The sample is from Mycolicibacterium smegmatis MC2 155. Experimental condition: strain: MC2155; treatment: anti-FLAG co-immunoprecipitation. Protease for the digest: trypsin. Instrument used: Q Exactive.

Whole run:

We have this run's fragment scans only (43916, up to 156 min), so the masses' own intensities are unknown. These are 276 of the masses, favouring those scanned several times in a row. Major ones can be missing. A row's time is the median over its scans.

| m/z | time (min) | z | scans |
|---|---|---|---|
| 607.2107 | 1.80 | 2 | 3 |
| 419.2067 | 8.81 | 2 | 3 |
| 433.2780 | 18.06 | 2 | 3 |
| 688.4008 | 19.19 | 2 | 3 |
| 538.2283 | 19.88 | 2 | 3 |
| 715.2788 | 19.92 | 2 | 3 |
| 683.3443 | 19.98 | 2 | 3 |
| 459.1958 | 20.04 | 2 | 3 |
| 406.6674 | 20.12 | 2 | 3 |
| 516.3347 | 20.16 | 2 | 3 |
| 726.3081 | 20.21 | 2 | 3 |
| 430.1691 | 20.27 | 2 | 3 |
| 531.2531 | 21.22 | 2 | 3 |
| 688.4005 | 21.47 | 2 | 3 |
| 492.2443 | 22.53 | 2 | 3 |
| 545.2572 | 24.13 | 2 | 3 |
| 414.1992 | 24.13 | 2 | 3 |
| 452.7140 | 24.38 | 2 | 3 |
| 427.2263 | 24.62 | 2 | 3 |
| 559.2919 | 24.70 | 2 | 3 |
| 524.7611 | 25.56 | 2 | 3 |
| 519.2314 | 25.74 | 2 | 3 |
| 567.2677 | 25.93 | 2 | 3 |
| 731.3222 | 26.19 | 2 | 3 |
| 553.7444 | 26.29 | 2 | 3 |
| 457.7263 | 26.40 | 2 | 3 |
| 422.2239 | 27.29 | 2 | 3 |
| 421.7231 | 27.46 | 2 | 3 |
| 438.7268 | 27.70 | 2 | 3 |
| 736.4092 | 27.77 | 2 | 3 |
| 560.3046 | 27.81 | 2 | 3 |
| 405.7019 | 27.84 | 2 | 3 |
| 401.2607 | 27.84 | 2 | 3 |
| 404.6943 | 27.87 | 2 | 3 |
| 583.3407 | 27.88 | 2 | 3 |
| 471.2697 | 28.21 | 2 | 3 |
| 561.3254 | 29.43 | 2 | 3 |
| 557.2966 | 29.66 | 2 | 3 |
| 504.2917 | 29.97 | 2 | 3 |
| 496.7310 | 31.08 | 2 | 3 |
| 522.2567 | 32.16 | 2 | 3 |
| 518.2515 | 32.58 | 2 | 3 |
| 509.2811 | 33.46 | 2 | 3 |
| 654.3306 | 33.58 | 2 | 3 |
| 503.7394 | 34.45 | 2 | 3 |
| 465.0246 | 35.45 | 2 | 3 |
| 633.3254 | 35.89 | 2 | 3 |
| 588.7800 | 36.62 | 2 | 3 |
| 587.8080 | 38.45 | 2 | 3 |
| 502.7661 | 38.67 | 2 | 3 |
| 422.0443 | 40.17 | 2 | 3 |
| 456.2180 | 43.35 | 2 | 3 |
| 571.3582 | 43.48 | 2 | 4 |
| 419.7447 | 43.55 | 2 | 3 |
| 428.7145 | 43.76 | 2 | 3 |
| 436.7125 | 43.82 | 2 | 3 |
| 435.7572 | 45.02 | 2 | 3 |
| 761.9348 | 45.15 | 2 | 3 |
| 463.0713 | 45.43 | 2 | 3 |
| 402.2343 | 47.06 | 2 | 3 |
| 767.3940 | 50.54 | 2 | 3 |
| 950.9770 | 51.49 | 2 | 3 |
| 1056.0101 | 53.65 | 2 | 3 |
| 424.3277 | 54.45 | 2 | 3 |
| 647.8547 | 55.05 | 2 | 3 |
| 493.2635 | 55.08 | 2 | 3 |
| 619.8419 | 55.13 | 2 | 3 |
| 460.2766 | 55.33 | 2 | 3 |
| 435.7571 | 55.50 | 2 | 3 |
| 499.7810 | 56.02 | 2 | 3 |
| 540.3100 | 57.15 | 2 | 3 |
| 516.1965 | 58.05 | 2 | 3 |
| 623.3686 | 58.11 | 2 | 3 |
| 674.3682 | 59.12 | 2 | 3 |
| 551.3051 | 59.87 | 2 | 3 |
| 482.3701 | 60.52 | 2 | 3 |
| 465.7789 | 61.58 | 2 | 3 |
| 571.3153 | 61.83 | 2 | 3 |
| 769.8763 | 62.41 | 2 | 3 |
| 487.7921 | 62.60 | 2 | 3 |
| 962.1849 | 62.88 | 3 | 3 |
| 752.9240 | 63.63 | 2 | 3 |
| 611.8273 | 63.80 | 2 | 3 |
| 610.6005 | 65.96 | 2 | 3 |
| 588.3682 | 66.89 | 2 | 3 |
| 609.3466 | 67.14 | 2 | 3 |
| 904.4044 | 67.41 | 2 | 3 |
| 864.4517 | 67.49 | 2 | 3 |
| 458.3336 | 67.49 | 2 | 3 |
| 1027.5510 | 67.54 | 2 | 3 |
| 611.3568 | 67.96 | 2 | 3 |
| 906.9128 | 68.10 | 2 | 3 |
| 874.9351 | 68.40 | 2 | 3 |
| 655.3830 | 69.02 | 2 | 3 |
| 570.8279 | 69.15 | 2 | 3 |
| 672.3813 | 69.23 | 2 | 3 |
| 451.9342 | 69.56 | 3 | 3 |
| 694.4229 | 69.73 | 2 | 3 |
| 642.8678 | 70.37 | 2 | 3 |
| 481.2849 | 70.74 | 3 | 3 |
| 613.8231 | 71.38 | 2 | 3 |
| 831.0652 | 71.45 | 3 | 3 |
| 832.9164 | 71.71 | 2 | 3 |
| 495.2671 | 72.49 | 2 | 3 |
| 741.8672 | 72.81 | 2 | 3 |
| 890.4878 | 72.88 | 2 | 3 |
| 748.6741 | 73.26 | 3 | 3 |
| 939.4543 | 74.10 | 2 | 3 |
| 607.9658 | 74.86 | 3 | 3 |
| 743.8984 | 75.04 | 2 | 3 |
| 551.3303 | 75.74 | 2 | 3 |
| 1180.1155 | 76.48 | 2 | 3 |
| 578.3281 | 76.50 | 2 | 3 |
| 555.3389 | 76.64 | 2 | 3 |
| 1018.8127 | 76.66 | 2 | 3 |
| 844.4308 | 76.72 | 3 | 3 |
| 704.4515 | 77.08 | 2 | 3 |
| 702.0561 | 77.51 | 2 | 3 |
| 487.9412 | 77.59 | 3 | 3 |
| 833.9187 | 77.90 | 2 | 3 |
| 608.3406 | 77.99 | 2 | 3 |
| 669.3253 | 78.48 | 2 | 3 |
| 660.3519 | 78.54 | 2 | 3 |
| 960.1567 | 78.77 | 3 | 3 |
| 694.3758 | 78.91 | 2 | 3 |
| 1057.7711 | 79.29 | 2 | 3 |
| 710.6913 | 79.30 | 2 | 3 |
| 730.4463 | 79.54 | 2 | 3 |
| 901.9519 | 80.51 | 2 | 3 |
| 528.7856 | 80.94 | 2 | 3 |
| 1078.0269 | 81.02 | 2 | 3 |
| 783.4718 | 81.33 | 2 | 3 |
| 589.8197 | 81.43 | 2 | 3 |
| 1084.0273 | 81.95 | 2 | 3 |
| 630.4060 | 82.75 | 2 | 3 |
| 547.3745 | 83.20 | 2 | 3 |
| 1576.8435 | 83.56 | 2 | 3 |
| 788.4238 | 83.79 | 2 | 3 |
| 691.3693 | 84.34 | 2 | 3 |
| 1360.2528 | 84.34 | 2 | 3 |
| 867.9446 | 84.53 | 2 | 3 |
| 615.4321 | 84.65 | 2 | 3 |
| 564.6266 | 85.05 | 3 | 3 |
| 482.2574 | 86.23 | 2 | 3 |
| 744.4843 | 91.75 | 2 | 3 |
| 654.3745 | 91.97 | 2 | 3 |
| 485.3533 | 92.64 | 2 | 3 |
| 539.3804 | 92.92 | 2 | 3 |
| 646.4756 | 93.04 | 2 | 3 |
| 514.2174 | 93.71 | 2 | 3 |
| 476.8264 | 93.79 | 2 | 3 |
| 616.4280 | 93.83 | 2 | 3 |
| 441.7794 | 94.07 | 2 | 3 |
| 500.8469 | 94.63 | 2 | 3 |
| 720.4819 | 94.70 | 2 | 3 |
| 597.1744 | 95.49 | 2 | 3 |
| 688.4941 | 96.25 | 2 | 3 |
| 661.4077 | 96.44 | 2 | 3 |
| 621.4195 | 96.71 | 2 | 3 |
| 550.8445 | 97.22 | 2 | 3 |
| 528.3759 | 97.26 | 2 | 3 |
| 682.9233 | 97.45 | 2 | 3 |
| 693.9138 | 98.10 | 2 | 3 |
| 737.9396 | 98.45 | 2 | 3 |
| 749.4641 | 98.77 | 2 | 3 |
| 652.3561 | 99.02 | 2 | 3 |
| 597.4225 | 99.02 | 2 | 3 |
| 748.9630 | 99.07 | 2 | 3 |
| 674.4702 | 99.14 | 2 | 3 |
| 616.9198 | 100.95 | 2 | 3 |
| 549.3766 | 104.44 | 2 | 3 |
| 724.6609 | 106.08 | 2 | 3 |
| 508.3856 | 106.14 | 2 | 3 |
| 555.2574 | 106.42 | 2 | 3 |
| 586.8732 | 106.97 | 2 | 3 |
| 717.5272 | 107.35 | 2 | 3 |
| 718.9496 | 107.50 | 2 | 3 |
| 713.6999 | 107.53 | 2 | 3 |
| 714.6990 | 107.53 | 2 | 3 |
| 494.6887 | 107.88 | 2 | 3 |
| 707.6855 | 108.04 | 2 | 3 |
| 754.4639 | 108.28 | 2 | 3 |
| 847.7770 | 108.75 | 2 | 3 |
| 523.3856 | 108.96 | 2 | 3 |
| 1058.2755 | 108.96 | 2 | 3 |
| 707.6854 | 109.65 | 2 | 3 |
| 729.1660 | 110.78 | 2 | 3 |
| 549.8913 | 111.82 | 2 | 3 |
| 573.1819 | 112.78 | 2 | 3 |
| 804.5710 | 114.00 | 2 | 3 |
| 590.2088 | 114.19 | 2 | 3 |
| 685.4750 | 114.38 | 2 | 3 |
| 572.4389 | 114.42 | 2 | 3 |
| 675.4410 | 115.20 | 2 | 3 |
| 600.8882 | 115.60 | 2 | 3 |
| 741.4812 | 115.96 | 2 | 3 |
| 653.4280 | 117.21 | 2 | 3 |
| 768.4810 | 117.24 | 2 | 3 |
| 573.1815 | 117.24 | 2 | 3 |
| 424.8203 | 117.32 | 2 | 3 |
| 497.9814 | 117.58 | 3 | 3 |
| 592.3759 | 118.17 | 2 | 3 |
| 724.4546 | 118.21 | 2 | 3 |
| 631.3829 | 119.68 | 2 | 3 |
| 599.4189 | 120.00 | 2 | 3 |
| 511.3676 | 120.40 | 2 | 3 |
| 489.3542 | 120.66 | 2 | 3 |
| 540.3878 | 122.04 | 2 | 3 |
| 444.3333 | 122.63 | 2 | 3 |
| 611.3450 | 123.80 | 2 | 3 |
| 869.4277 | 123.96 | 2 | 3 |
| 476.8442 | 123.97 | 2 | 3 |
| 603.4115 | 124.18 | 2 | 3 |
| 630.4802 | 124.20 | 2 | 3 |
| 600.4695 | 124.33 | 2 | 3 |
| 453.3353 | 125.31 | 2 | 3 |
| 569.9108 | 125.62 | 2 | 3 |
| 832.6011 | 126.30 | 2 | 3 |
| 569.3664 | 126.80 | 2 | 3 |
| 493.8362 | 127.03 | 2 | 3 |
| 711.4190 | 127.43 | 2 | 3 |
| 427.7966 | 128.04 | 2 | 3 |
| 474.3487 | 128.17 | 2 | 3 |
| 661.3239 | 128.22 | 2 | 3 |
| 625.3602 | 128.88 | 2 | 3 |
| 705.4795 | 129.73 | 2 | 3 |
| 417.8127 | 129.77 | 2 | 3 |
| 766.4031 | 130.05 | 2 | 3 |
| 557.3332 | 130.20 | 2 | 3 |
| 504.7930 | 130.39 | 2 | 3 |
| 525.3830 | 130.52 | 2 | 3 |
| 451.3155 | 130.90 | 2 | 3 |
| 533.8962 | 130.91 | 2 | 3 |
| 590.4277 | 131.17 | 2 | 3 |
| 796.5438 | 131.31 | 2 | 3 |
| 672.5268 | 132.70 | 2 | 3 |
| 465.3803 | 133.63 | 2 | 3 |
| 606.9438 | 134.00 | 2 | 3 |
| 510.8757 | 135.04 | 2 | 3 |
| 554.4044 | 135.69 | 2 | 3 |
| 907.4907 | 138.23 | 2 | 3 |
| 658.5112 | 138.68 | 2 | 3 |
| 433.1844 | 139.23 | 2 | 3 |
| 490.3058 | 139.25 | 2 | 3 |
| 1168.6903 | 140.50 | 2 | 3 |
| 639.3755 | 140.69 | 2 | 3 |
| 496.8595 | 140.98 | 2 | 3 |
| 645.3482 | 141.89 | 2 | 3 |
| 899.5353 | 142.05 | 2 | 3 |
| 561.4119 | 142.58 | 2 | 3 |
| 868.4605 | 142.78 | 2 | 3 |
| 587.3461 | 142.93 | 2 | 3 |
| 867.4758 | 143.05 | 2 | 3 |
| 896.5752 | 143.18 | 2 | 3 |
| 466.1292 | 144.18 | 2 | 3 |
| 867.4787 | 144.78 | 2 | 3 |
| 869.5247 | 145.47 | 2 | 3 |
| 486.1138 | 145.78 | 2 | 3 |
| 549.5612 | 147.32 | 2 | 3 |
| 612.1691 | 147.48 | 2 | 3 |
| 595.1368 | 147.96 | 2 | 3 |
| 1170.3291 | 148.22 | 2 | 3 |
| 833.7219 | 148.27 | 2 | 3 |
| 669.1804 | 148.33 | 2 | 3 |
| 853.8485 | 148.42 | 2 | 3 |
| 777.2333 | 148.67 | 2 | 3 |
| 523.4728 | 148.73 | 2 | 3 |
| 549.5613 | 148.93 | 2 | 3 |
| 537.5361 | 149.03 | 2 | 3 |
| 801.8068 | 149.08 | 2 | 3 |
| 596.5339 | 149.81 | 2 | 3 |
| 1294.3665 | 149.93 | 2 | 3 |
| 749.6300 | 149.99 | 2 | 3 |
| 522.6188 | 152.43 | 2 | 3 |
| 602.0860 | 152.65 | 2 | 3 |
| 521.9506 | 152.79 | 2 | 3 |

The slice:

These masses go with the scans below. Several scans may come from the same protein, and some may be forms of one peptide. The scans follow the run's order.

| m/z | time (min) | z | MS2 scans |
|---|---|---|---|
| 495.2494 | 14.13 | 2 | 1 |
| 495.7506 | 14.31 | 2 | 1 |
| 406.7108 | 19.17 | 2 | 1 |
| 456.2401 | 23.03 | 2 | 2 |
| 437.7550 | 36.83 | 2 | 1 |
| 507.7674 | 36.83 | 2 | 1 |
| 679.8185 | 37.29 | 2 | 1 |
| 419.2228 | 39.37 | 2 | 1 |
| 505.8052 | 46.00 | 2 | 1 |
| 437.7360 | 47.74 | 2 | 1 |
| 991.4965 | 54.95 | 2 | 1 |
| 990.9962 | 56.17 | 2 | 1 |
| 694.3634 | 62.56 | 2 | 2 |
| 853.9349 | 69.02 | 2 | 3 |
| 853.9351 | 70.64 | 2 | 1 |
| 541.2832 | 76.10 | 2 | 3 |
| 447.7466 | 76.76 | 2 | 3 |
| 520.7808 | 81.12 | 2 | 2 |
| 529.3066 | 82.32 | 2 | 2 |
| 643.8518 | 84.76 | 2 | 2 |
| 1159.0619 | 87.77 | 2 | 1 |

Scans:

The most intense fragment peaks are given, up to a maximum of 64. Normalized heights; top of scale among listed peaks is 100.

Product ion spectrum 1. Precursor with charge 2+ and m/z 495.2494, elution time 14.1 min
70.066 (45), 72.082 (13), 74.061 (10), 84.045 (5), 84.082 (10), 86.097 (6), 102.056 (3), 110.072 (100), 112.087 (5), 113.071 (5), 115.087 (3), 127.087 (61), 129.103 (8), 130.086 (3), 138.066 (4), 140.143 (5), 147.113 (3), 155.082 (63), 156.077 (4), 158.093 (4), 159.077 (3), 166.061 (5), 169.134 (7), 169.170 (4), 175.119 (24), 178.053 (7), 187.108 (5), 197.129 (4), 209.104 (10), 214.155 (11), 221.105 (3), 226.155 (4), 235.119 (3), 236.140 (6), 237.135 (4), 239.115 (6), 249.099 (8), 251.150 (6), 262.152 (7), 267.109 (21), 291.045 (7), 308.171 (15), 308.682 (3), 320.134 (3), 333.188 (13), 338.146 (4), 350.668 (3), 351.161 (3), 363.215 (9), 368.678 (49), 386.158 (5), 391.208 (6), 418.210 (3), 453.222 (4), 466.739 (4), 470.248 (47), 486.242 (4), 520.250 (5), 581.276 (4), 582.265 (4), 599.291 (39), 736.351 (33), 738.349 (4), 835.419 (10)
Ions assigned: {"70.066": "Imm-P", "72.082": "Imm-V", "84.045": "Imm-E-H2O", "102.056": "Imm-E", "110.072": "Imm-H", "112.087": "Imm-R-NH3", "127.087": "a(2)", "155.082": "b(2)", "158.093": "y(1)-NH3", "159.077": "AS internal", "169.134": "PV-CO internal", "175.119": "y(1)", "197.129": "PV internal", "209.104": "HA internal", "226.155": "a(3)", "236.140": "b(3)-H2O", "237.135": "VH internal", "239.115": "HE-CO internal", "249.099": "HE-H2O internal", "262.152": "y(2)", "267.109": "HE internal", "320.134": "EHA-H2O internal", "333.188": "y(3)", "338.146": "EHA internal", "363.215": "a(4)", "368.678": "y(6) 2+", "391.208": "b(4)", "418.210": "y(7) 2+", "453.222": "y(4)-NH3", "466.739": "y(8) 2+", "470.248": "y(4)", "486.242": "prec-H2O 2+", "520.250": "b(5)", "581.276": "y(5)-H2O", "582.265": "y(5)-NH3", "599.291": "y(5)", "736.351": "y(6)", "835.419": "y(7)"}
Candidate: GPVHEHASR
Reliability: 99%
Protein: Alanine aminotransferase (aspC, I7G268)

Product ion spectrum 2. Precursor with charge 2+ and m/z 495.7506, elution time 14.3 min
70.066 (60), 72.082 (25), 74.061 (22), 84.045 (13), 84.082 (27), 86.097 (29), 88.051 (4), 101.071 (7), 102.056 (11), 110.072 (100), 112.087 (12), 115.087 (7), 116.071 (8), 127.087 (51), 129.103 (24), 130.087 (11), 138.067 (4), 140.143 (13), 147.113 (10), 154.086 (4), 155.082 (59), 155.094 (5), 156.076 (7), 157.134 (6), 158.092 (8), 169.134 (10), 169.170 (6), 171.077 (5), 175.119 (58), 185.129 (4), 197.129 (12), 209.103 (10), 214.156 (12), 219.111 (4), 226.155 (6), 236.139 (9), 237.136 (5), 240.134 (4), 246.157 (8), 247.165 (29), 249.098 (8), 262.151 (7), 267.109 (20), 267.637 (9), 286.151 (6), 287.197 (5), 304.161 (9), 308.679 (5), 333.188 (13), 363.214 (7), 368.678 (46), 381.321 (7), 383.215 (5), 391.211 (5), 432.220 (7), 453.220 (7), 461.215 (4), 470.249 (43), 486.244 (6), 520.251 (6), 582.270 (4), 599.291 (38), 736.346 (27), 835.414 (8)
Ions assigned: {"70.066": "Imm-P", "72.082": "Imm-V", "84.045": "Imm-E-H2O", "102.056": "Imm-E", "110.072": "Imm-H", "112.087": "Imm-R-NH3", "127.087": "a(2)", "155.082": "b(2)", "158.092": "y(1)-NH3", "169.134": "PV-CO internal", "175.119": "y(1)", "197.129": "PV internal", "209.103": "HA internal", "226.155": "a(3)", "236.139": "b(3)-H2O", "237.136": "VH internal", "249.098": "HE-H2O internal", "262.151": "y(2)", "267.109": "HE internal", "333.188": "y(3)", "363.214": "a(4)", "368.678": "y(6) 2+", "391.211": "b(4)", "453.220": "y(4)-NH3", "470.249": "y(4)", "486.244": "prec-H2O 2+", "520.251": "b(5)", "582.270": "y(5)-NH3", "599.291": "y(5)", "736.346": "y(6)", "835.414": "y(7)"}
Candidate: GPVHEHASR picked at isotope +1
Reliability: 99%
Protein: Alanine aminotransferase (aspC, I7G268)

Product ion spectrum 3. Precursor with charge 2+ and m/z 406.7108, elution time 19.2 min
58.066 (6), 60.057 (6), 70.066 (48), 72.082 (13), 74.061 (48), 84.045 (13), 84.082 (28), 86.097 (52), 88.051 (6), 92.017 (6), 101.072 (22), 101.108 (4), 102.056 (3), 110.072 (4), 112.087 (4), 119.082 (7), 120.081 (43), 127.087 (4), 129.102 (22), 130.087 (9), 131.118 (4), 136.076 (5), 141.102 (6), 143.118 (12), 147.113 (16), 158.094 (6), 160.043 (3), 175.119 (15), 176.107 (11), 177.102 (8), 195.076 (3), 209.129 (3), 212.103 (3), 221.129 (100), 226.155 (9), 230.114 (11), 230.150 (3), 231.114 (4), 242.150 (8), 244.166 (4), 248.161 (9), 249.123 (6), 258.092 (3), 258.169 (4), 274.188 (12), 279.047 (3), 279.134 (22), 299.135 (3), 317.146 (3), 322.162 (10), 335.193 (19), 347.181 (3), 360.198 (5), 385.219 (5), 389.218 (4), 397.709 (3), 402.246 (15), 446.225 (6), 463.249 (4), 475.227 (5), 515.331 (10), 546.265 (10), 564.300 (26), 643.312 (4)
Ions assigned: {"74.061": "a(1)", "84.045": "Imm-Q-NH3", "84.082": "Imm-K-NH3", "101.072": "Imm-Q", "101.108": "Imm-K", "120.081": "Imm-F", "129.102": "y(1)-H2O", "130.087": "y(1)-NH3", "147.113": "y(1)", "221.129": "a(2)", "230.150": "y(2)-H2O", "231.114": "b(2)-H2O", "248.161": "y(2)", "249.123": "b(2)", "299.135": "TQS-H2O internal", "317.146": "TQS internal", "335.193": "y(3)", "347.181": "y(6)-H2O 2+", "397.709": "prec-H2O 2+", "446.225": "y(4)-NH3", "463.249": "y(4)", "564.300": "y(5)"}
Candidate: TFTQSTK
Reliability: 99%
Protein: Alanine aminotransferase (aspC, I7G268)

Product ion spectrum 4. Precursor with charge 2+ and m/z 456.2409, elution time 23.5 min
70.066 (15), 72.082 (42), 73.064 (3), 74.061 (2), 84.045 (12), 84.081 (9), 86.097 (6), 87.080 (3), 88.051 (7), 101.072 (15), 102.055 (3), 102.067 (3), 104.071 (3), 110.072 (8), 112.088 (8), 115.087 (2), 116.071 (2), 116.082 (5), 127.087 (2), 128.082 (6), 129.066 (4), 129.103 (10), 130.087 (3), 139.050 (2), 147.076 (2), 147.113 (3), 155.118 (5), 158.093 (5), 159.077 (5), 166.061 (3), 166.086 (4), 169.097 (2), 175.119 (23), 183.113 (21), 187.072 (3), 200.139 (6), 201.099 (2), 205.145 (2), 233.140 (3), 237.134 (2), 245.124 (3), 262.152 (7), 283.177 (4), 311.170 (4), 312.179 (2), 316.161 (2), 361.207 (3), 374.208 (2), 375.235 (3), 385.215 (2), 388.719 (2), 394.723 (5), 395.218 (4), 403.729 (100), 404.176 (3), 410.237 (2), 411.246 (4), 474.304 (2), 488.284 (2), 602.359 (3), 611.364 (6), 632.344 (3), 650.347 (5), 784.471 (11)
Ions assigned: -
Candidate: not identified

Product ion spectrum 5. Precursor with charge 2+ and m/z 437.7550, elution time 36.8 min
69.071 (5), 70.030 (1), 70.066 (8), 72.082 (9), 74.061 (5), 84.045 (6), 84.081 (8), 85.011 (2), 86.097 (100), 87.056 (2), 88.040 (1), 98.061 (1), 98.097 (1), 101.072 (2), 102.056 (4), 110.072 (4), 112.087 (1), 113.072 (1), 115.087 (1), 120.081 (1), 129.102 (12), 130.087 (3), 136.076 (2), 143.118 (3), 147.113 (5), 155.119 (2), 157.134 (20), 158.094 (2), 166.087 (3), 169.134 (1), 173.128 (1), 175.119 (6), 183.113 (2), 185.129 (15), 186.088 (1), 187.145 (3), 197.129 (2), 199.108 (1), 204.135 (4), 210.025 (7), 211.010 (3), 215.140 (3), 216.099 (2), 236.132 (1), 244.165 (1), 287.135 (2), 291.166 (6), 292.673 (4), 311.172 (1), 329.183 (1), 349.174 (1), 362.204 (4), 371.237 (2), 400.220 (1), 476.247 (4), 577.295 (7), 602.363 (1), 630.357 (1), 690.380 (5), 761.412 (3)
Ions assigned: {"74.061": "Imm-T", "84.081": "Imm-K-NH3", "86.097": "Imm-L/I", "87.056": "Imm-N", "129.102": "y(1)-H2O", "130.087": "y(1)-NH3", "147.113": "y(1)", "157.134": "a(2)", "158.094": "NA-CO internal", "185.129": "b(2)", "186.088": "NA internal", "187.145": "LT-CO internal", "197.129": "LT-H2O internal", "204.135": "y(2)", "215.140": "LT internal", "216.099": "TN internal", "287.135": "TNA internal", "291.166": "y(3)", "311.172": "LTN-H2O internal", "329.183": "LTN internal", "362.204": "y(4)", "400.220": "ALTN internal", "476.247": "y(5)", "577.295": "y(6)", "690.380": "y(7)", "761.412": "y(8)"}
Candidate: IALTNASGK
Reliability: 99%
Protein: Lipoprotein lprQ (MSMEI_0907, I7FXB2)

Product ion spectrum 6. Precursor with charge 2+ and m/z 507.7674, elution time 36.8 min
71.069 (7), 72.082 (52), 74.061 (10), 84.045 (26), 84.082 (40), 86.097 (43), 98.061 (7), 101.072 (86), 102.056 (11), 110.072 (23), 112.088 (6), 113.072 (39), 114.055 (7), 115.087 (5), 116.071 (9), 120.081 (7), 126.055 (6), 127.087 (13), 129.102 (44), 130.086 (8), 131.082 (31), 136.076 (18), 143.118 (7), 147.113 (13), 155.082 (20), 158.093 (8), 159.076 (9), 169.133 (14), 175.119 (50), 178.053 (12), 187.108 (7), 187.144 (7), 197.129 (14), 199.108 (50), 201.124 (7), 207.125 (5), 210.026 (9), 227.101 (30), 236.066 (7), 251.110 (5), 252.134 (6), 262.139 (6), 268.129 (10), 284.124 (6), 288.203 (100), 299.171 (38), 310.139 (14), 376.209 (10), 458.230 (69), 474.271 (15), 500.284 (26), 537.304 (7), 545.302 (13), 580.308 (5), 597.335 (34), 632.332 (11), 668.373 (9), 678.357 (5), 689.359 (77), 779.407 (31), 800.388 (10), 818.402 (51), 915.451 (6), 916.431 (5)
Ions assigned: {"72.082": "Imm-V", "84.045": "Imm-E-H2O", "86.097": "Imm-L/I", "102.056": "Imm-E", "112.088": "Imm-R-NH3", "158.093": "y(1)-NH3", "169.133": "a(2)", "175.119": "y(1)", "197.129": "b(2)", "284.124": "PEG internal", "458.230": "y(9) 2+", "474.271": "y(4)", "545.302": "y(5)", "632.332": "y(6)", "689.359": "y(7)", "800.388": "y(8)-H2O", "818.402": "y(8)", "915.451": "y(9)"}
Candidate: VPEGSAGIER
Reliability: 99%
Protein: Hydrolase (MSMEG_0806, A0QQM2)

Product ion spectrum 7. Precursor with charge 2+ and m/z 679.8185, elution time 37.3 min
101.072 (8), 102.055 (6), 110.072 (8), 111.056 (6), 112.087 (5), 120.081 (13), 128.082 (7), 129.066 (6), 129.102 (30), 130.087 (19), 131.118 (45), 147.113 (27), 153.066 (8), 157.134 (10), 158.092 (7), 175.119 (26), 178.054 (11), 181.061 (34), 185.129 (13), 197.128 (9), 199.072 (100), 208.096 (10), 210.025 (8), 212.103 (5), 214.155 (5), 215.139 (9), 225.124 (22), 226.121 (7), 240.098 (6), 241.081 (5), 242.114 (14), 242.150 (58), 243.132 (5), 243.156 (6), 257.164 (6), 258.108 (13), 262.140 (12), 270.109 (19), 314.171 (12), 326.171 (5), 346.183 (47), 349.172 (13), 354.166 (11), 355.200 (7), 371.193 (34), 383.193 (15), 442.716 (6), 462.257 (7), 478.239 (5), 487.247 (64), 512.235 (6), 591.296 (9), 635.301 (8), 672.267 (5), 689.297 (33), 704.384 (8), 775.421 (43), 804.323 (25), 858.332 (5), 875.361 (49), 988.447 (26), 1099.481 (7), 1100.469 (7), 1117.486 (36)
Ions assigned: {"101.072": "Imm-Q", "102.055": "Imm-E", "112.087": "Imm-R-NH3", "158.092": "y(1)-NH3", "175.119": "y(1)", "214.155": "a(2)", "225.124": "b(2)-NH3", "242.150": "b(2)", "314.171": "EIA internal", "346.183": "y(3)", "354.166": "b(3)-NH3", "371.193": "b(3)", "672.267": "y(6)-NH3", "689.297": "y(6)", "804.323": "y(7)", "858.332": "y(8)-NH3", "875.361": "y(8)", "988.447": "y(9)", "1099.481": "y(10)-H2O", "1100.469": "y(10)-NH3", "1117.486": "y(10)"}
Candidate: LQEIADNNDGNR
Reliability: 99%
Protein: Hydrolase (MSMEG_0806, A0QQM2)

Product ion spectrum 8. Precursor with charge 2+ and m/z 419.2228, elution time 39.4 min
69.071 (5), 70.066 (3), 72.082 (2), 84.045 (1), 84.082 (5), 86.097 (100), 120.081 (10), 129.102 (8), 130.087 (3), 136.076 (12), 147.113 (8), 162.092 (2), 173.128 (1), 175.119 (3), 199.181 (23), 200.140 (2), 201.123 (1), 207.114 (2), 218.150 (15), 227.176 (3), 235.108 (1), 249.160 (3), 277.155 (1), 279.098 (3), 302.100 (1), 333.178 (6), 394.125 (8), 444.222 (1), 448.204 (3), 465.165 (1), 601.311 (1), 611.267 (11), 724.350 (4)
Ions assigned: {"84.082": "Imm-K-NH3", "86.097": "Imm-L/I", "129.102": "y(1)-H2O", "130.087": "y(1)-NH3", "136.076": "Imm-Y", "147.113": "y(1)", "199.181": "a(2)", "200.140": "y(2)-H2O", "201.123": "y(2)-NH3", "218.150": "y(2)", "227.176": "b(2)", "249.160": "LY-CO internal", "277.155": "LY internal", "279.098": "YD internal", "302.100": "DDA internal", "333.178": "y(3)", "394.125": "YDD internal", "448.204": "y(4)", "465.165": "YDDA internal", "611.267": "y(5)", "724.350": "y(6)"}
Candidate: ILYDDAK
Reliability: 99%
Protein: Alanine aminotransferase (aspC, I7G268)

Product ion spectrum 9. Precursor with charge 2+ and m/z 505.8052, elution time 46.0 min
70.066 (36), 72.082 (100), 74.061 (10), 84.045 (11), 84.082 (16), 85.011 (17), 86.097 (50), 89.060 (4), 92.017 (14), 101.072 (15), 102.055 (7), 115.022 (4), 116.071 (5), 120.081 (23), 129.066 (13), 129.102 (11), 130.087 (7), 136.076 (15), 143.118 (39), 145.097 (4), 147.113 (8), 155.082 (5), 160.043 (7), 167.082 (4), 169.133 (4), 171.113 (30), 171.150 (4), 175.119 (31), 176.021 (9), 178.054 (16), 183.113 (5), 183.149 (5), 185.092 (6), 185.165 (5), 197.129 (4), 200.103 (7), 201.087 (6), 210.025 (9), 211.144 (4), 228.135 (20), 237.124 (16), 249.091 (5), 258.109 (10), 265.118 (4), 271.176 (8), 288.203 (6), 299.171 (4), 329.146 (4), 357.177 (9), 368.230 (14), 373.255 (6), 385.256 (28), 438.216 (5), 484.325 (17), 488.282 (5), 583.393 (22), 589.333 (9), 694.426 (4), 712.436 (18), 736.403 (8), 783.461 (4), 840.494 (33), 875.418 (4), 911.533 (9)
Ions assigned: {"70.066": "Imm-P", "72.082": "Imm-V", "84.045": "Imm-E-H2O", "86.097": "Imm-L/I", "101.072": "AG-CO internal", "102.055": "Imm-E", "129.066": "AG internal", "143.118": "a(2)", "169.133": "VP-CO internal", "171.113": "b(2)", "175.119": "y(1)", "183.149": "PI-CO internal", "197.129": "VP internal", "200.103": "AGA internal", "201.087": "AE internal", "211.144": "PI internal", "228.135": "b(3)", "258.109": "GAE internal", "271.176": "y(2)-NH3", "288.203": "y(2)", "299.171": "b(4)", "329.146": "AGAE internal", "357.177": "GAEV internal", "368.230": "y(3)-NH3", "385.256": "y(3)", "484.325": "y(4)", "583.393": "y(5)", "694.426": "y(6)-H2O", "712.436": "y(6)", "840.494": "y(8)", "911.533": "y(9)"}
Candidate: VAGAEVVPIR
Reliability: 99%
Protein: Uroporphyrinogen III synthase HEM4 (MSMEI_0421, I7FWE0)

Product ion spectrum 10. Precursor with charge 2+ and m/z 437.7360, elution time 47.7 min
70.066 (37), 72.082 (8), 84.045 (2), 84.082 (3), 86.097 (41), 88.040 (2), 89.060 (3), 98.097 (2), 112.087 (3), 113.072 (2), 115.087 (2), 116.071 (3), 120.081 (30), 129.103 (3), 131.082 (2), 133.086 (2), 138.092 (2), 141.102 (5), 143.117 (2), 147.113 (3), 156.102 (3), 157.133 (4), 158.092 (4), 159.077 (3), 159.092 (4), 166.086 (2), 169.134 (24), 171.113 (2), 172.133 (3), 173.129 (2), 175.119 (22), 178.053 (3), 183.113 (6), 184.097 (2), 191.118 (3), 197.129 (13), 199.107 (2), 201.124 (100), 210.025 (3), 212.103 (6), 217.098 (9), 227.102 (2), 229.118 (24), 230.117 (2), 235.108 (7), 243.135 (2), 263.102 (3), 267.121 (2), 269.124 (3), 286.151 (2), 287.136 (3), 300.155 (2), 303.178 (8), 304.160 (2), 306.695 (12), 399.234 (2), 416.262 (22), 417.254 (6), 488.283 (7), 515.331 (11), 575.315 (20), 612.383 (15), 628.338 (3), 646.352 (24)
Ions assigned: {"84.045": "Imm-E-H2O", "86.097": "Imm-L/I", "88.040": "a(1)", "112.087": "Imm-R-NH3", "131.082": "AS-CO internal", "158.092": "y(1)-NH3", "159.077": "AS internal", "175.119": "y(1)", "201.124": "a(2)", "229.118": "b(2)", "243.135": "IE internal", "286.151": "y(2)-H2O", "287.136": "y(2)-NH3", "300.155": "b(3)", "304.160": "y(2)", "399.234": "y(3)-H2O", "488.283": "y(4)", "575.315": "y(5)", "628.338": "y(6)-H2O", "646.352": "y(6)"}
Candidate: DLASAIER
Reliability: 99%
Protein: Alanine aminotransferase (aspC, I7G268)

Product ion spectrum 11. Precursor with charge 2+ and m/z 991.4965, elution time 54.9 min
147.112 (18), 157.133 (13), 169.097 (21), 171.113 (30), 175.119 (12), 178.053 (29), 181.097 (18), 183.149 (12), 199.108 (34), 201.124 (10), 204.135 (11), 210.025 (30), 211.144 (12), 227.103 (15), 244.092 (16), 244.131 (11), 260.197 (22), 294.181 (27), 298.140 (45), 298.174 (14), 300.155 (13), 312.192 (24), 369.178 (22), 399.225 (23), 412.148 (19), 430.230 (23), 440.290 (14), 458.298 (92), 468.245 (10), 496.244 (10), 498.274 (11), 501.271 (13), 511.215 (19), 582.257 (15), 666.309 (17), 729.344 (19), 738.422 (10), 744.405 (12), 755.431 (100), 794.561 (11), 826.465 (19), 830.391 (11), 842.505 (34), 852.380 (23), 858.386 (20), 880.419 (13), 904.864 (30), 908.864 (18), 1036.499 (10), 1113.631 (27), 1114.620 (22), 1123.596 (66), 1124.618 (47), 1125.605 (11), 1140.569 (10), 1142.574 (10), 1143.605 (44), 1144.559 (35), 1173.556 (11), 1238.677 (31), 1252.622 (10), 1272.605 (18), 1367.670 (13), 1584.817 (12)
Ions assigned: {"147.112": "y(1)", "171.113": "a(2)", "181.097": "b(2)-H2O", "199.108": "b(2)", "260.197": "y(2)", "294.181": "b(3)-H2O", "298.140": "PEA internal", "298.174": "PLS internal", "312.192": "b(3)", "369.178": "PEAA internal", "399.225": "b(4)", "440.290": "y(4)-H2O", "458.298": "y(4)", "468.245": "b(5)-H2O", "496.244": "PAEPT internal", "729.344": "b(7)", "755.431": "y(7)", "826.465": "y(8)", "830.391": "a(8)", "858.386": "b(8)", "1123.596": "y(11)", "1367.670": "y(13)"}
Candidate: TPLSSQDEPEAAPAEPTLK picked at isotope +1
Reliability: 99%
Protein: Lipoprotein lprQ (MSMEI_0907, I7FXB2)

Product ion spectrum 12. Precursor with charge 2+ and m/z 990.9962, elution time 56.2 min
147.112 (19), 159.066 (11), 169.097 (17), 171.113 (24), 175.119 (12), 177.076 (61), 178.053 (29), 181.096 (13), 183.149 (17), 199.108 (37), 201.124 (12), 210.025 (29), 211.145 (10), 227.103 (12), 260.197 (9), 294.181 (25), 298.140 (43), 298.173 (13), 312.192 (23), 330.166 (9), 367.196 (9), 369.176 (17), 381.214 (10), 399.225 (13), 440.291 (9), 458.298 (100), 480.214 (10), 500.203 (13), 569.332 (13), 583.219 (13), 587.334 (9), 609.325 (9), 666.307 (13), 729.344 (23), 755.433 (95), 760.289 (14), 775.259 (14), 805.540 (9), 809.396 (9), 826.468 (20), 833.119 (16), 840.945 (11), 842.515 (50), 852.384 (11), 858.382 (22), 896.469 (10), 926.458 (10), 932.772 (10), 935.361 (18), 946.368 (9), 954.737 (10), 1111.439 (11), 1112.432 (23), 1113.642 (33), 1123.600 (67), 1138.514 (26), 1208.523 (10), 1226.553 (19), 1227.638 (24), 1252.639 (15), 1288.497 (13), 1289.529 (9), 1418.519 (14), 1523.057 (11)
Ions assigned: {"147.112": "y(1)", "169.097": "AP internal", "171.113": "a(2)", "181.096": "b(2)-H2O", "183.149": "PL-CO internal", "199.108": "b(2)", "201.124": "LS internal", "211.145": "PL internal", "227.103": "EP internal", "260.197": "y(2)", "294.181": "b(3)-H2O", "298.140": "PEA internal", "312.192": "b(3)", "369.176": "PEAA internal", "381.214": "b(4)-H2O", "399.225": "b(4)", "440.291": "y(4)-H2O", "458.298": "y(4)", "569.332": "y(5)-H2O", "587.334": "y(5)", "609.325": "PAEPTL internal", "729.344": "b(7)", "755.433": "y(7)", "826.468": "y(8)", "858.382": "b(8)", "1123.600": "y(11)", "1226.553": "b(12)", "1252.639": "y(12)"}
Candidate: TPLSSQDEPEAAPAEPTLK
Reliability: 99%
Protein: Lipoprotein lprQ (MSMEI_0907, I7FXB2)

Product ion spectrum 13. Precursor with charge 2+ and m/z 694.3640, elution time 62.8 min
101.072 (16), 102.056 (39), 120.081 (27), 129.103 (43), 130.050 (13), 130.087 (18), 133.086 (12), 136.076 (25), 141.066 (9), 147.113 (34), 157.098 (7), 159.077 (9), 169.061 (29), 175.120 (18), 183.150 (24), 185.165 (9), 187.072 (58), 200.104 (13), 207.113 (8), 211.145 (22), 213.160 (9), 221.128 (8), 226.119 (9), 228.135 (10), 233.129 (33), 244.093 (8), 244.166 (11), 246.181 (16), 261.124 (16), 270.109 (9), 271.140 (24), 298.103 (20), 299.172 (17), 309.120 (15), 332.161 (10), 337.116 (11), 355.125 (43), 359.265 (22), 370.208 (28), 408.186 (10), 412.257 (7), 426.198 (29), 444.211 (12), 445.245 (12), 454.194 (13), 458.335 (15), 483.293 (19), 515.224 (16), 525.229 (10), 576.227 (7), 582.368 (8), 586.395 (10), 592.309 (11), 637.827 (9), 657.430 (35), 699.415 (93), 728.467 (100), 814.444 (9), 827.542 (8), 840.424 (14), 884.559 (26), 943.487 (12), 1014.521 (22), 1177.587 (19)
Ions assigned: {"101.072": "Imm-Q", "102.056": "Imm-E", "136.076": "Imm-Y", "175.120": "y(1)", "183.150": "a(2)", "211.145": "b(2)", "332.161": "PYA internal", "445.245": "b(4)", "637.827": "y(11) 2+", "699.415": "y(6)", "814.444": "y(7)", "943.487": "y(8)", "1014.521": "y(9)", "1177.587": "y(10)"}
Candidate: LPYAEDPQVTVR
Reliability: 99%
Protein: Hydrolase (MSMEG_0806, A0QQM2)

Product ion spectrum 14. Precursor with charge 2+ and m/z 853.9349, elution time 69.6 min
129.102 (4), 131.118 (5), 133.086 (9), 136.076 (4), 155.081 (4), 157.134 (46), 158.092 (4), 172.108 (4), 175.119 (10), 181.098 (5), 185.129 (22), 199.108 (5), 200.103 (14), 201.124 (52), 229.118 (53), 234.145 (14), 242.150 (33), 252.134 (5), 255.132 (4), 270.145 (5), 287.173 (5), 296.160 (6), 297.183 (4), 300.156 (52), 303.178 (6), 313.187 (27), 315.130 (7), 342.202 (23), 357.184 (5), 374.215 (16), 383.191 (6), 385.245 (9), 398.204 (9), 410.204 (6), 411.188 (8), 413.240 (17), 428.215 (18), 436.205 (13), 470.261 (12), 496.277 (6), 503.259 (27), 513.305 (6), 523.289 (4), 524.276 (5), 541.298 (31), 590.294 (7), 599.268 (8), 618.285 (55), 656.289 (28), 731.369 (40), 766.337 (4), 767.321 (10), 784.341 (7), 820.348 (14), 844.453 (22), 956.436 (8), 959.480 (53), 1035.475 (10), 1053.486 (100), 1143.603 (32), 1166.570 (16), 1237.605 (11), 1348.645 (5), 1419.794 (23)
Ions assigned: {"129.102": "y(1)-H2O", "136.076": "Imm-Y", "157.134": "AL-CO internal", "172.108": "QA-CO internal", "181.098": "PT-H2O internal", "185.129": "AL internal", "199.108": "PT internal", "200.103": "QA internal", "201.124": "a(2)", "229.118": "b(2)", "234.145": "y(2)", "242.150": "IQ internal", "252.134": "PTA-H2O internal", "270.145": "PTA internal", "313.187": "IQA internal", "342.202": "b(3)", "398.204": "PTAQ internal", "436.205": "y(4)", "470.261": "b(4)", "513.305": "a(5)", "523.289": "b(5)-H2O", "524.276": "b(5)-NH3", "541.298": "b(5)", "599.268": "y(5)", "618.285": "PTAQGY internal", "656.289": "y(6)", "731.369": "y(14)-NH3 2+", "766.337": "y(7)-H2O", "767.321": "y(7)-NH3", "784.341": "y(7)", "956.436": "y(9)", "1035.475": "y(10)-H2O", "1053.486": "y(10)", "1166.570": "y(11)", "1237.605": "y(12)", "1348.645": "y(13)-NH3"}
Candidate: DIIQALPTAQGYSDSK
Reliability: 99%
Protein: Alanine aminotransferase (aspC, I7G268)

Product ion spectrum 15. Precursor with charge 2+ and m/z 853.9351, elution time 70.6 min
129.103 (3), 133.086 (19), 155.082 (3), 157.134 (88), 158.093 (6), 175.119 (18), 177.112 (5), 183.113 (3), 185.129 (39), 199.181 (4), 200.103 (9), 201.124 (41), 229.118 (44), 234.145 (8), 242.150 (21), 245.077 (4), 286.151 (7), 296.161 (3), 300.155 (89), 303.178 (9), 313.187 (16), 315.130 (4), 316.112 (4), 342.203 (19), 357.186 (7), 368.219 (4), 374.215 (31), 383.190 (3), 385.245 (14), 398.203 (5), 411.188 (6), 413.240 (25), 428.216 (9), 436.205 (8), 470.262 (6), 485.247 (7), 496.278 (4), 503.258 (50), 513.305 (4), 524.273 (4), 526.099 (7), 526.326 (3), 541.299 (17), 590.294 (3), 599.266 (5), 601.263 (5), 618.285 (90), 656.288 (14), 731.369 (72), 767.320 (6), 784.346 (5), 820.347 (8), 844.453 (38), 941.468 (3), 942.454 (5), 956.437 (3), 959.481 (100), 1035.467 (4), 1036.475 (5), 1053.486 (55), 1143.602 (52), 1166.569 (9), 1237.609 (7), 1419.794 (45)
The same precursor as scan 14. The peaks in common include scan 14's y(4), y(5), y(6), y(7), y(9), y(10), y(11) and y(12).
Ions assigned: {"129.103": "y(1)-H2O", "201.124": "a(2)", "229.118": "b(2)", "234.145": "y(2)", "313.187": "IQA internal", "342.203": "b(3)", "398.203": "PTAQ internal", "436.205": "y(4)", "470.262": "b(4)", "513.305": "a(5)", "524.273": "b(5)-NH3", "541.299": "b(5)", "599.266": "y(5)", "618.285": "PTAQGY internal", "656.288": "y(6)", "731.369": "y(14)-NH3 2+", "767.320": "y(7)-NH3", "784.346": "y(7)", "956.437": "y(9)", "1035.467": "y(10)-H2O", "1036.475": "y(10)-H2O isotope", "1053.486": "y(10)", "1166.569": "y(11)", "1237.609": "y(12)"}
Candidate: DIIQALPTAQGYSDSK
Reliability: 99%
Protein: Alanine aminotransferase (aspC, I7G268)

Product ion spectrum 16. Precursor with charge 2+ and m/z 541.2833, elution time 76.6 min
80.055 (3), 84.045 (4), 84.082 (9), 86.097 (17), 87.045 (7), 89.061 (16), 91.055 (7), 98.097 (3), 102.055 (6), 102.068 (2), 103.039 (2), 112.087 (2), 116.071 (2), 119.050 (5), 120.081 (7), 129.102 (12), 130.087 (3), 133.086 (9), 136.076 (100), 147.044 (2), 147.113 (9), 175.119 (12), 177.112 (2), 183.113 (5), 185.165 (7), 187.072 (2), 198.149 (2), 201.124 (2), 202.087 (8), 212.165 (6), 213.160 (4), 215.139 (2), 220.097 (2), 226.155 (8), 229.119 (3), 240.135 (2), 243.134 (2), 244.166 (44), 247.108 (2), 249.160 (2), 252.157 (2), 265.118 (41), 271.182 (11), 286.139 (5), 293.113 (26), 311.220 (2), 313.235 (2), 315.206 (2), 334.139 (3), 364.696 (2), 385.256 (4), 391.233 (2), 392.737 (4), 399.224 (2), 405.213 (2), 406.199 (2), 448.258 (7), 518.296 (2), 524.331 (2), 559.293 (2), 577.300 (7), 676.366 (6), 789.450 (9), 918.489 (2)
Ions assigned: {"84.045": "Imm-E-H2O", "84.082": "Imm-K-NH3", "86.097": "Imm-L/I", "102.055": "Imm-E", "120.081": "Imm-F", "129.102": "y(1)-H2O", "130.087": "y(1)-NH3", "136.076": "Imm-Y", "147.113": "y(1)", "185.165": "LV-CO internal", "187.072": "EG internal", "201.124": "VE-CO internal", "213.160": "LV internal", "215.139": "EL-CO internal", "226.155": "y(2)-H2O", "229.119": "VE internal", "243.134": "EL internal", "244.166": "y(2)", "265.118": "a(2)", "286.139": "VEG internal", "293.113": "b(2)", "334.139": "EGF internal", "391.233": "y(3)", "399.224": "LVEG internal", "406.199": "b(3)", "448.258": "y(4)", "559.293": "y(5)-H2O", "577.300": "y(5)", "676.366": "y(6)", "789.450": "y(7)", "918.489": "y(8)"}
Candidate: YELVEGFPK
Reliability: 99%
Protein: Alanine aminotransferase (aspC, I7G268)

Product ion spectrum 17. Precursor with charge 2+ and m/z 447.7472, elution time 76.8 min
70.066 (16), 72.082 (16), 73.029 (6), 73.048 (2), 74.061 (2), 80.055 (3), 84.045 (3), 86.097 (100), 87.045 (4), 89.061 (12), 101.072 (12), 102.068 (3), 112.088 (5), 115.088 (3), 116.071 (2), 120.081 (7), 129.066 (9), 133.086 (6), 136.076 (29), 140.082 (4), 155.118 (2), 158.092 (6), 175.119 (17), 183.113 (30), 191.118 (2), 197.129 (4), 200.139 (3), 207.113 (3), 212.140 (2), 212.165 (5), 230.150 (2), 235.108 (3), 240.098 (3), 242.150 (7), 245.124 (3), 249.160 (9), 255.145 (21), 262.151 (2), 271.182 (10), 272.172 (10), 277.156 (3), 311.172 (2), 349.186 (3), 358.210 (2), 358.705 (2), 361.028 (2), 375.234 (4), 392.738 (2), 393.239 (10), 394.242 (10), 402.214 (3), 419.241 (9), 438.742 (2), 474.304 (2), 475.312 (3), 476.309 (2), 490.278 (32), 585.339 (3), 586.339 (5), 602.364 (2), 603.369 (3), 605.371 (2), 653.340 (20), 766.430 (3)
Ions assigned: {"70.066": "Imm-P", "86.097": "Imm-L/I", "101.072": "a(2)", "112.088": "Imm-R-NH3", "120.081": "Imm-F", "129.066": "b(2)", "136.076": "Imm-Y", "158.092": "y(1)-NH3", "175.119": "y(1)", "207.113": "YA-CO internal", "235.108": "YA internal", "242.150": "b(3)", "249.160": "LY-CO internal", "255.145": "y(2)-NH3", "272.172": "y(2)", "277.156": "LY internal", "402.214": "y(3)-NH3", "419.241": "y(3)", "438.742": "prec-H2O 2+", "490.278": "y(4)", "653.340": "y(5)", "766.430": "y(6)"}
Candidate: GALYAFPR
Reliability: 99%
Protein: Alanine aminotransferase (aspC, I7G268)

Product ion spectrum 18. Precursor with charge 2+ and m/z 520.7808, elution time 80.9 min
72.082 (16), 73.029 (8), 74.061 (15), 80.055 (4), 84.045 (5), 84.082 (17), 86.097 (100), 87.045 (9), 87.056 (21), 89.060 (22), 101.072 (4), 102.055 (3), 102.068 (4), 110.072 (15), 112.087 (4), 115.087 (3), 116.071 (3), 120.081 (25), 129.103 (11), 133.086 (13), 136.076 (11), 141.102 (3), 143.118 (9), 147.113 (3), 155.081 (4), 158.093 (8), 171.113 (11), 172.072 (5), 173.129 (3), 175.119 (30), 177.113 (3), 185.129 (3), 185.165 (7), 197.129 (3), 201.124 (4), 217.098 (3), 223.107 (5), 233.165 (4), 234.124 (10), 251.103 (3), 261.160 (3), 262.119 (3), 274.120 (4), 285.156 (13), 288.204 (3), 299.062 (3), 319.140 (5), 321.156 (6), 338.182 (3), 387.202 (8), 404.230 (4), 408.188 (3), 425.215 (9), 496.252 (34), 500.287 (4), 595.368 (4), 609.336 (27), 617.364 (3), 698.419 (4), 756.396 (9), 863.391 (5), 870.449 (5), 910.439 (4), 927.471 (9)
Ions assigned: {"86.097": "Imm-L/I", "87.056": "Imm-N", "112.087": "Imm-R-NH3", "120.081": "Imm-F", "136.076": "Imm-Y", "143.118": "a(2)", "158.093": "y(1)-NH3", "171.113": "b(2)", "172.072": "GN internal", "175.119": "y(1)", "185.129": "LA internal", "223.107": "SY-CO internal", "233.165": "FL-CO internal", "234.124": "NF-CO internal", "251.103": "SY internal", "261.160": "FL internal", "262.119": "NF internal", "285.156": "b(3)", "319.140": "GNF internal", "321.156": "y(2)-NH3", "338.182": "y(2)", "408.188": "y(3)-NH3", "425.215": "y(3)", "496.252": "y(4)", "609.336": "y(5)", "870.449": "y(7)", "910.439": "y(8)-NH3", "927.471": "y(8)"}
Candidate: LGNFLASYR
Reliability: 99%
Protein: Alanine aminotransferase (aspC, I7G268)

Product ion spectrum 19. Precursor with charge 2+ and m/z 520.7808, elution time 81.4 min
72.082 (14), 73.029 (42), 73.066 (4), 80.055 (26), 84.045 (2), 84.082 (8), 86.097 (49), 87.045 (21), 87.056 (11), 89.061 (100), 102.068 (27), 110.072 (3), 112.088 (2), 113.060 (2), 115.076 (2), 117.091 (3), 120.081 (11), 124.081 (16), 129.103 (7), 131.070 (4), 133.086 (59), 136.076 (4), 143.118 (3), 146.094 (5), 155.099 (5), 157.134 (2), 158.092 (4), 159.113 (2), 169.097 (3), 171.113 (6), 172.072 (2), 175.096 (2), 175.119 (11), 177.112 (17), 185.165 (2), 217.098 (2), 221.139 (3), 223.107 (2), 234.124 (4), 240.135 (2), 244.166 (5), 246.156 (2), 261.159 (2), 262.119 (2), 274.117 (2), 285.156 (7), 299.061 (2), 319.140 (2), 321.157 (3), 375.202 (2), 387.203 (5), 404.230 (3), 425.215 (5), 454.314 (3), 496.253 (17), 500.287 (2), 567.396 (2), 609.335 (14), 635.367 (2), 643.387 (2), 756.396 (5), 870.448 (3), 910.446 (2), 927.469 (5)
Same precursor as scan 18. Shared peaks include scan 18's b(2), b(3), y(1), y(3), y(4), y(5), y(7) and y(8).
Ions assigned: {"86.097": "Imm-L/I", "87.056": "Imm-N", "112.088": "Imm-R-NH3", "120.081": "Imm-F", "136.076": "Imm-Y", "143.118": "a(2)", "158.092": "y(1)-NH3", "171.113": "b(2)", "175.119": "y(1)", "285.156": "b(3)", "319.140": "GNF internal", "321.157": "y(2)-NH3", "375.202": "NFL internal", "425.215": "y(3)", "496.253": "y(4)", "609.335": "y(5)", "870.448": "y(7)", "910.446": "y(8)-NH3", "927.469": "y(8)"}
Candidate: LGNFLASYR
Reliability: 99%
Protein: Alanine aminotransferase (aspC, I7G268)

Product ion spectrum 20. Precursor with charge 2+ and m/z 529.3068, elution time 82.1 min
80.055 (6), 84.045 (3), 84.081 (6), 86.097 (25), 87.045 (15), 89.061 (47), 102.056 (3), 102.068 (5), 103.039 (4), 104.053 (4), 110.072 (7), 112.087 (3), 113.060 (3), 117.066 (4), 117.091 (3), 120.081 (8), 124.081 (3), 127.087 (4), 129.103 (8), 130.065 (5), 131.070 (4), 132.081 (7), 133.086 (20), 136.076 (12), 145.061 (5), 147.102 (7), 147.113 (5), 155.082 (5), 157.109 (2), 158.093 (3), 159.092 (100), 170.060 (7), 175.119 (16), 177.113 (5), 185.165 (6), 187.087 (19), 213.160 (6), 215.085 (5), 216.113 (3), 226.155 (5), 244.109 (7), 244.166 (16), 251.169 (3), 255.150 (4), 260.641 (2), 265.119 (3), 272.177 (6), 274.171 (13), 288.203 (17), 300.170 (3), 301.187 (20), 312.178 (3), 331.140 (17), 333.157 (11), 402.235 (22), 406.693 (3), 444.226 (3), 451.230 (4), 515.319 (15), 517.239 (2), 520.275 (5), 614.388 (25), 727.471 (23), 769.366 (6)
Ions assigned: {"84.081": "Imm-K-NH3", "86.097": "Imm-L/I", "117.066": "a(2)", "127.087": "GP-CO internal", "129.103": "y(1)-H2O", "145.061": "b(2)", "147.113": "y(1)", "155.082": "GP internal", "159.092": "Imm-W", "185.165": "LV-CO internal", "213.160": "LV internal", "216.113": "GW-CO internal", "226.155": "y(2)-H2O", "244.109": "GW internal", "244.166": "y(2)", "272.177": "WL-CO internal", "300.170": "WL internal", "301.187": "y(3)", "331.140": "b(3)", "402.235": "y(4)", "444.226": "b(4)", "515.319": "y(5)", "614.388": "y(6)", "727.471": "y(7)"}
Candidate: SGWLVITGPK
Reliability: 99%
Protein: Alanine aminotransferase (aspC, I7G268)

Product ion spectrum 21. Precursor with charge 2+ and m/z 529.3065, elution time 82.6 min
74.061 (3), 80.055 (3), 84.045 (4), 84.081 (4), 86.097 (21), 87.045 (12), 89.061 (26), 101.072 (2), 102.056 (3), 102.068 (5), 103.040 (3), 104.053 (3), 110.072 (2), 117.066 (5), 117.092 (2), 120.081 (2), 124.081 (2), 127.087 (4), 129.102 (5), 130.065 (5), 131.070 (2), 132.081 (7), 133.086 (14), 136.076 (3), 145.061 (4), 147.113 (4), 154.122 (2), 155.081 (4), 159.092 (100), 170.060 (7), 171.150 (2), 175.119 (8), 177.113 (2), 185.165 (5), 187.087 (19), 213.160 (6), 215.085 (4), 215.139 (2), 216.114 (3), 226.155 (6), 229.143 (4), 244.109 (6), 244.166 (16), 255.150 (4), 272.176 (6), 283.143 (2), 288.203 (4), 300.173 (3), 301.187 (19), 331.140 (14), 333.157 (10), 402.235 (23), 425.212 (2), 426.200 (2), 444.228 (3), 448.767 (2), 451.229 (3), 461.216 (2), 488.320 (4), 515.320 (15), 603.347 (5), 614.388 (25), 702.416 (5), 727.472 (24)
Same precursor as scan 20. The peaks in common include scan 20's b(4), y(1), y(2), y(3), y(4), y(5), y(6) and y(7).
Ions assigned: {"74.061": "Imm-T", "84.081": "Imm-K-NH3", "86.097": "Imm-L/I", "117.066": "a(2)", "127.087": "GP-CO internal", "129.102": "y(1)-H2O", "145.061": "b(2)", "147.113": "y(1)", "155.081": "GP internal", "159.092": "Imm-W", "185.165": "LV-CO internal", "213.160": "LV internal", "215.139": "IT internal", "216.114": "GW-CO internal", "226.155": "y(2)-H2O", "244.109": "GW internal", "244.166": "y(2)", "272.176": "WL-CO internal", "300.173": "WL internal", "301.187": "y(3)", "331.140": "b(3)", "402.235": "y(4)", "444.228": "b(4)", "448.767": "y(8)-NH3 2+", "515.320": "y(5)", "614.388": "y(6)", "727.472": "y(7)"}
Candidate: SGWLVITGPK
Reliability: 99%
Protein: Alanine aminotransferase (aspC, I7G268)

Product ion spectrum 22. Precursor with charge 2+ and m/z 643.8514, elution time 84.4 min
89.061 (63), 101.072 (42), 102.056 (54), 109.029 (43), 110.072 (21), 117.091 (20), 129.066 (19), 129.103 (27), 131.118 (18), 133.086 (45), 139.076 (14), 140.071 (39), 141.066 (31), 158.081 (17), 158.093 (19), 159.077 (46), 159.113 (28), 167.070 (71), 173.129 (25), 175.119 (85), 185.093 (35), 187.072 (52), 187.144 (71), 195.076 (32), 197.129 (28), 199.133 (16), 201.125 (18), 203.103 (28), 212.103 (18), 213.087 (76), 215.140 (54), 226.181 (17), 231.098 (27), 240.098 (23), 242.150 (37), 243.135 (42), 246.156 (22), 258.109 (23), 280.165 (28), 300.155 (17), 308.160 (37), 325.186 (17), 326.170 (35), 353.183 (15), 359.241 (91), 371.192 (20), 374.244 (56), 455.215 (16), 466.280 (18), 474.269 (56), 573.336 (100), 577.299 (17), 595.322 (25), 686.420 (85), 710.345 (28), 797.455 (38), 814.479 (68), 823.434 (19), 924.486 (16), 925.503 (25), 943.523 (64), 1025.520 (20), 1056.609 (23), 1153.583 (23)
Ions assigned: {"101.072": "Imm-Q", "102.056": "a(1)", "158.093": "y(1)-NH3", "175.119": "y(1)", "203.103": "a(2)", "213.087": "b(2)-H2O", "231.098": "b(2)", "246.156": "y(2)", "300.155": "DLA internal", "326.170": "b(3)-H2O", "353.183": "LEQ-H2O internal", "359.241": "y(3)", "371.192": "LEQ internal", "455.215": "b(4)-H2O", "474.269": "y(4)", "573.336": "y(5)", "686.420": "y(6)", "797.455": "y(7)-NH3", "814.479": "y(7)", "925.503": "y(8)-H2O", "943.523": "y(8)", "1056.609": "y(9)"}
Candidate: ETLEQIVDLAR
Reliability: 99%
Protein: Alanine aminotransferase (aspC, I7G268)

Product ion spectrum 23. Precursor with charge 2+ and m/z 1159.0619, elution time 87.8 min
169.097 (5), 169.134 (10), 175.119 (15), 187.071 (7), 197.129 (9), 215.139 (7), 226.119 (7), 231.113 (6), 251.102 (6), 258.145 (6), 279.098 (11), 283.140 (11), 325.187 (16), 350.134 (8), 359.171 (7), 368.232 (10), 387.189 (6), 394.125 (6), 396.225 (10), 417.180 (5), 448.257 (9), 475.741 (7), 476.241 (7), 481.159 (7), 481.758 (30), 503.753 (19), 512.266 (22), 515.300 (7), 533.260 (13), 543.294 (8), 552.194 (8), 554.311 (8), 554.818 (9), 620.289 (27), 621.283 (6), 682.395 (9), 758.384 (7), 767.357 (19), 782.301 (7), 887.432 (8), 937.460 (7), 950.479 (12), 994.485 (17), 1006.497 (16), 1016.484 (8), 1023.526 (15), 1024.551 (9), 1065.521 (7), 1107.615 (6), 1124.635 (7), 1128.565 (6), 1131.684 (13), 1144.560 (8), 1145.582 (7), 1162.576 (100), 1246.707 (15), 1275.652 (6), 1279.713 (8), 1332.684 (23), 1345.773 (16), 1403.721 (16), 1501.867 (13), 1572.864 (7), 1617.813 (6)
Ions assigned: {"226.119": "PAG internal", "258.145": "y(2)-H2O", "283.140": "PAGG internal", "350.134": "YDA internal", "387.189": "y(3)-H2O", "394.125": "DYD internal", "396.225": "PAGGL internal", "476.241": "y(4)", "481.159": "b(4)", "533.260": "y(5)", "543.294": "PAGGLF internal", "552.194": "b(5)", "620.289": "y(6)", "767.357": "y(7)", "782.301": "b(7)-H2O", "937.460": "y(9)", "994.485": "y(10)", "1065.521": "y(11)", "1144.560": "y(12)-H2O", "1162.576": "y(12)", "1275.652": "y(13)", "1332.684": "y(14)", "1403.721": "y(15)"}
Candidate: SDYDAFTLAGIPAGGLFSGAEEK picked at isotope +1
Reliability: 99%
Protein: Hydrolase (MSMEG_0806, A0QQM2)

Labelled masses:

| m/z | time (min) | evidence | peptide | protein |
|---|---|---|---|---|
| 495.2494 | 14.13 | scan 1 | GPVHEHASR | aspC |
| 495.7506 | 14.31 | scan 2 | GPVHEHASR picked at isotope +1 | aspC |
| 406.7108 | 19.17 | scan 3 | TFTQSTK | aspC |
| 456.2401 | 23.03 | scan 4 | unassigned | - |
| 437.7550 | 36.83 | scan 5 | IALTNASGK | Lipoprotein lprQ (I7FXB2) |
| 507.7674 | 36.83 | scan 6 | VPEGSAGIER | Hydrolase (A0QQM2) |
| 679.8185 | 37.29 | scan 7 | LQEIADNNDGNR | Hydrolase (A0QQM2) |
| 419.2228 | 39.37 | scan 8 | ILYDDAK | aspC |
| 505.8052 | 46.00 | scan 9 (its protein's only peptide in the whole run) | VAGAEVVPIR | Uroporphyrinogen III synthase HEM4 (I7FWE0) (rests on one peptide) |
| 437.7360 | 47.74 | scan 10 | DLASAIER | aspC |
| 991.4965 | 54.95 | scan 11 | TPLSSQDEPEAAPAEPTLK picked at isotope +1 | Lipoprotein lprQ (I7FXB2) |
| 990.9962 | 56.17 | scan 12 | TPLSSQDEPEAAPAEPTLK | Lipoprotein lprQ (I7FXB2) |
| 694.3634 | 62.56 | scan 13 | LPYAEDPQVTVR | Hydrolase (A0QQM2) |
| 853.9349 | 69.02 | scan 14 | DIIQALPTAQGYSDSK | aspC |
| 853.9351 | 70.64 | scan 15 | DIIQALPTAQGYSDSK | aspC |
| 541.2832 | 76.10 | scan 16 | YELVEGFPK | aspC |
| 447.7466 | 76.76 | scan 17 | GALYAFPR | aspC |
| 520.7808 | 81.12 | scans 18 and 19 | LGNFLASYR | aspC |
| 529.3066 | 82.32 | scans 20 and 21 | SGWLVITGPK | aspC |
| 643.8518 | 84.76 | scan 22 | ETLEQIVDLAR | aspC |
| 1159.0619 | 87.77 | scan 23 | SDYDAFTLAGIPAGGLFSGAEEK picked at isotope +1 | Hydrolase (A0QQM2) |

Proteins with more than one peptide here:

- Scans 1, 2, 3, 8, 10, 14, 15, 16, 17, 18, 19, 20, 21 and 22: 10 peptides of Alanine aminotransferase (aspC, I7G268). These scans cover residues 28-34, 44-52, 82-97, 110-118, 214-224, 239-245, 275-284, 356-363 and 413-429 of its 430 residues.
- Scans 5, 11 and 12: 2 peptides of Lipoprotein lprQ (MSMEI_0907, I7FXB2). These scans cover residues 47-65 and 93-101 of its 452 residues.
- Scans 6, 7, 13 and 23: 4 peptides of Hydrolase (MSMEG_0806, A0QQM2). These scans cover residues 70-81, 115-126, 376-385 and 407-429 of its 503 residues.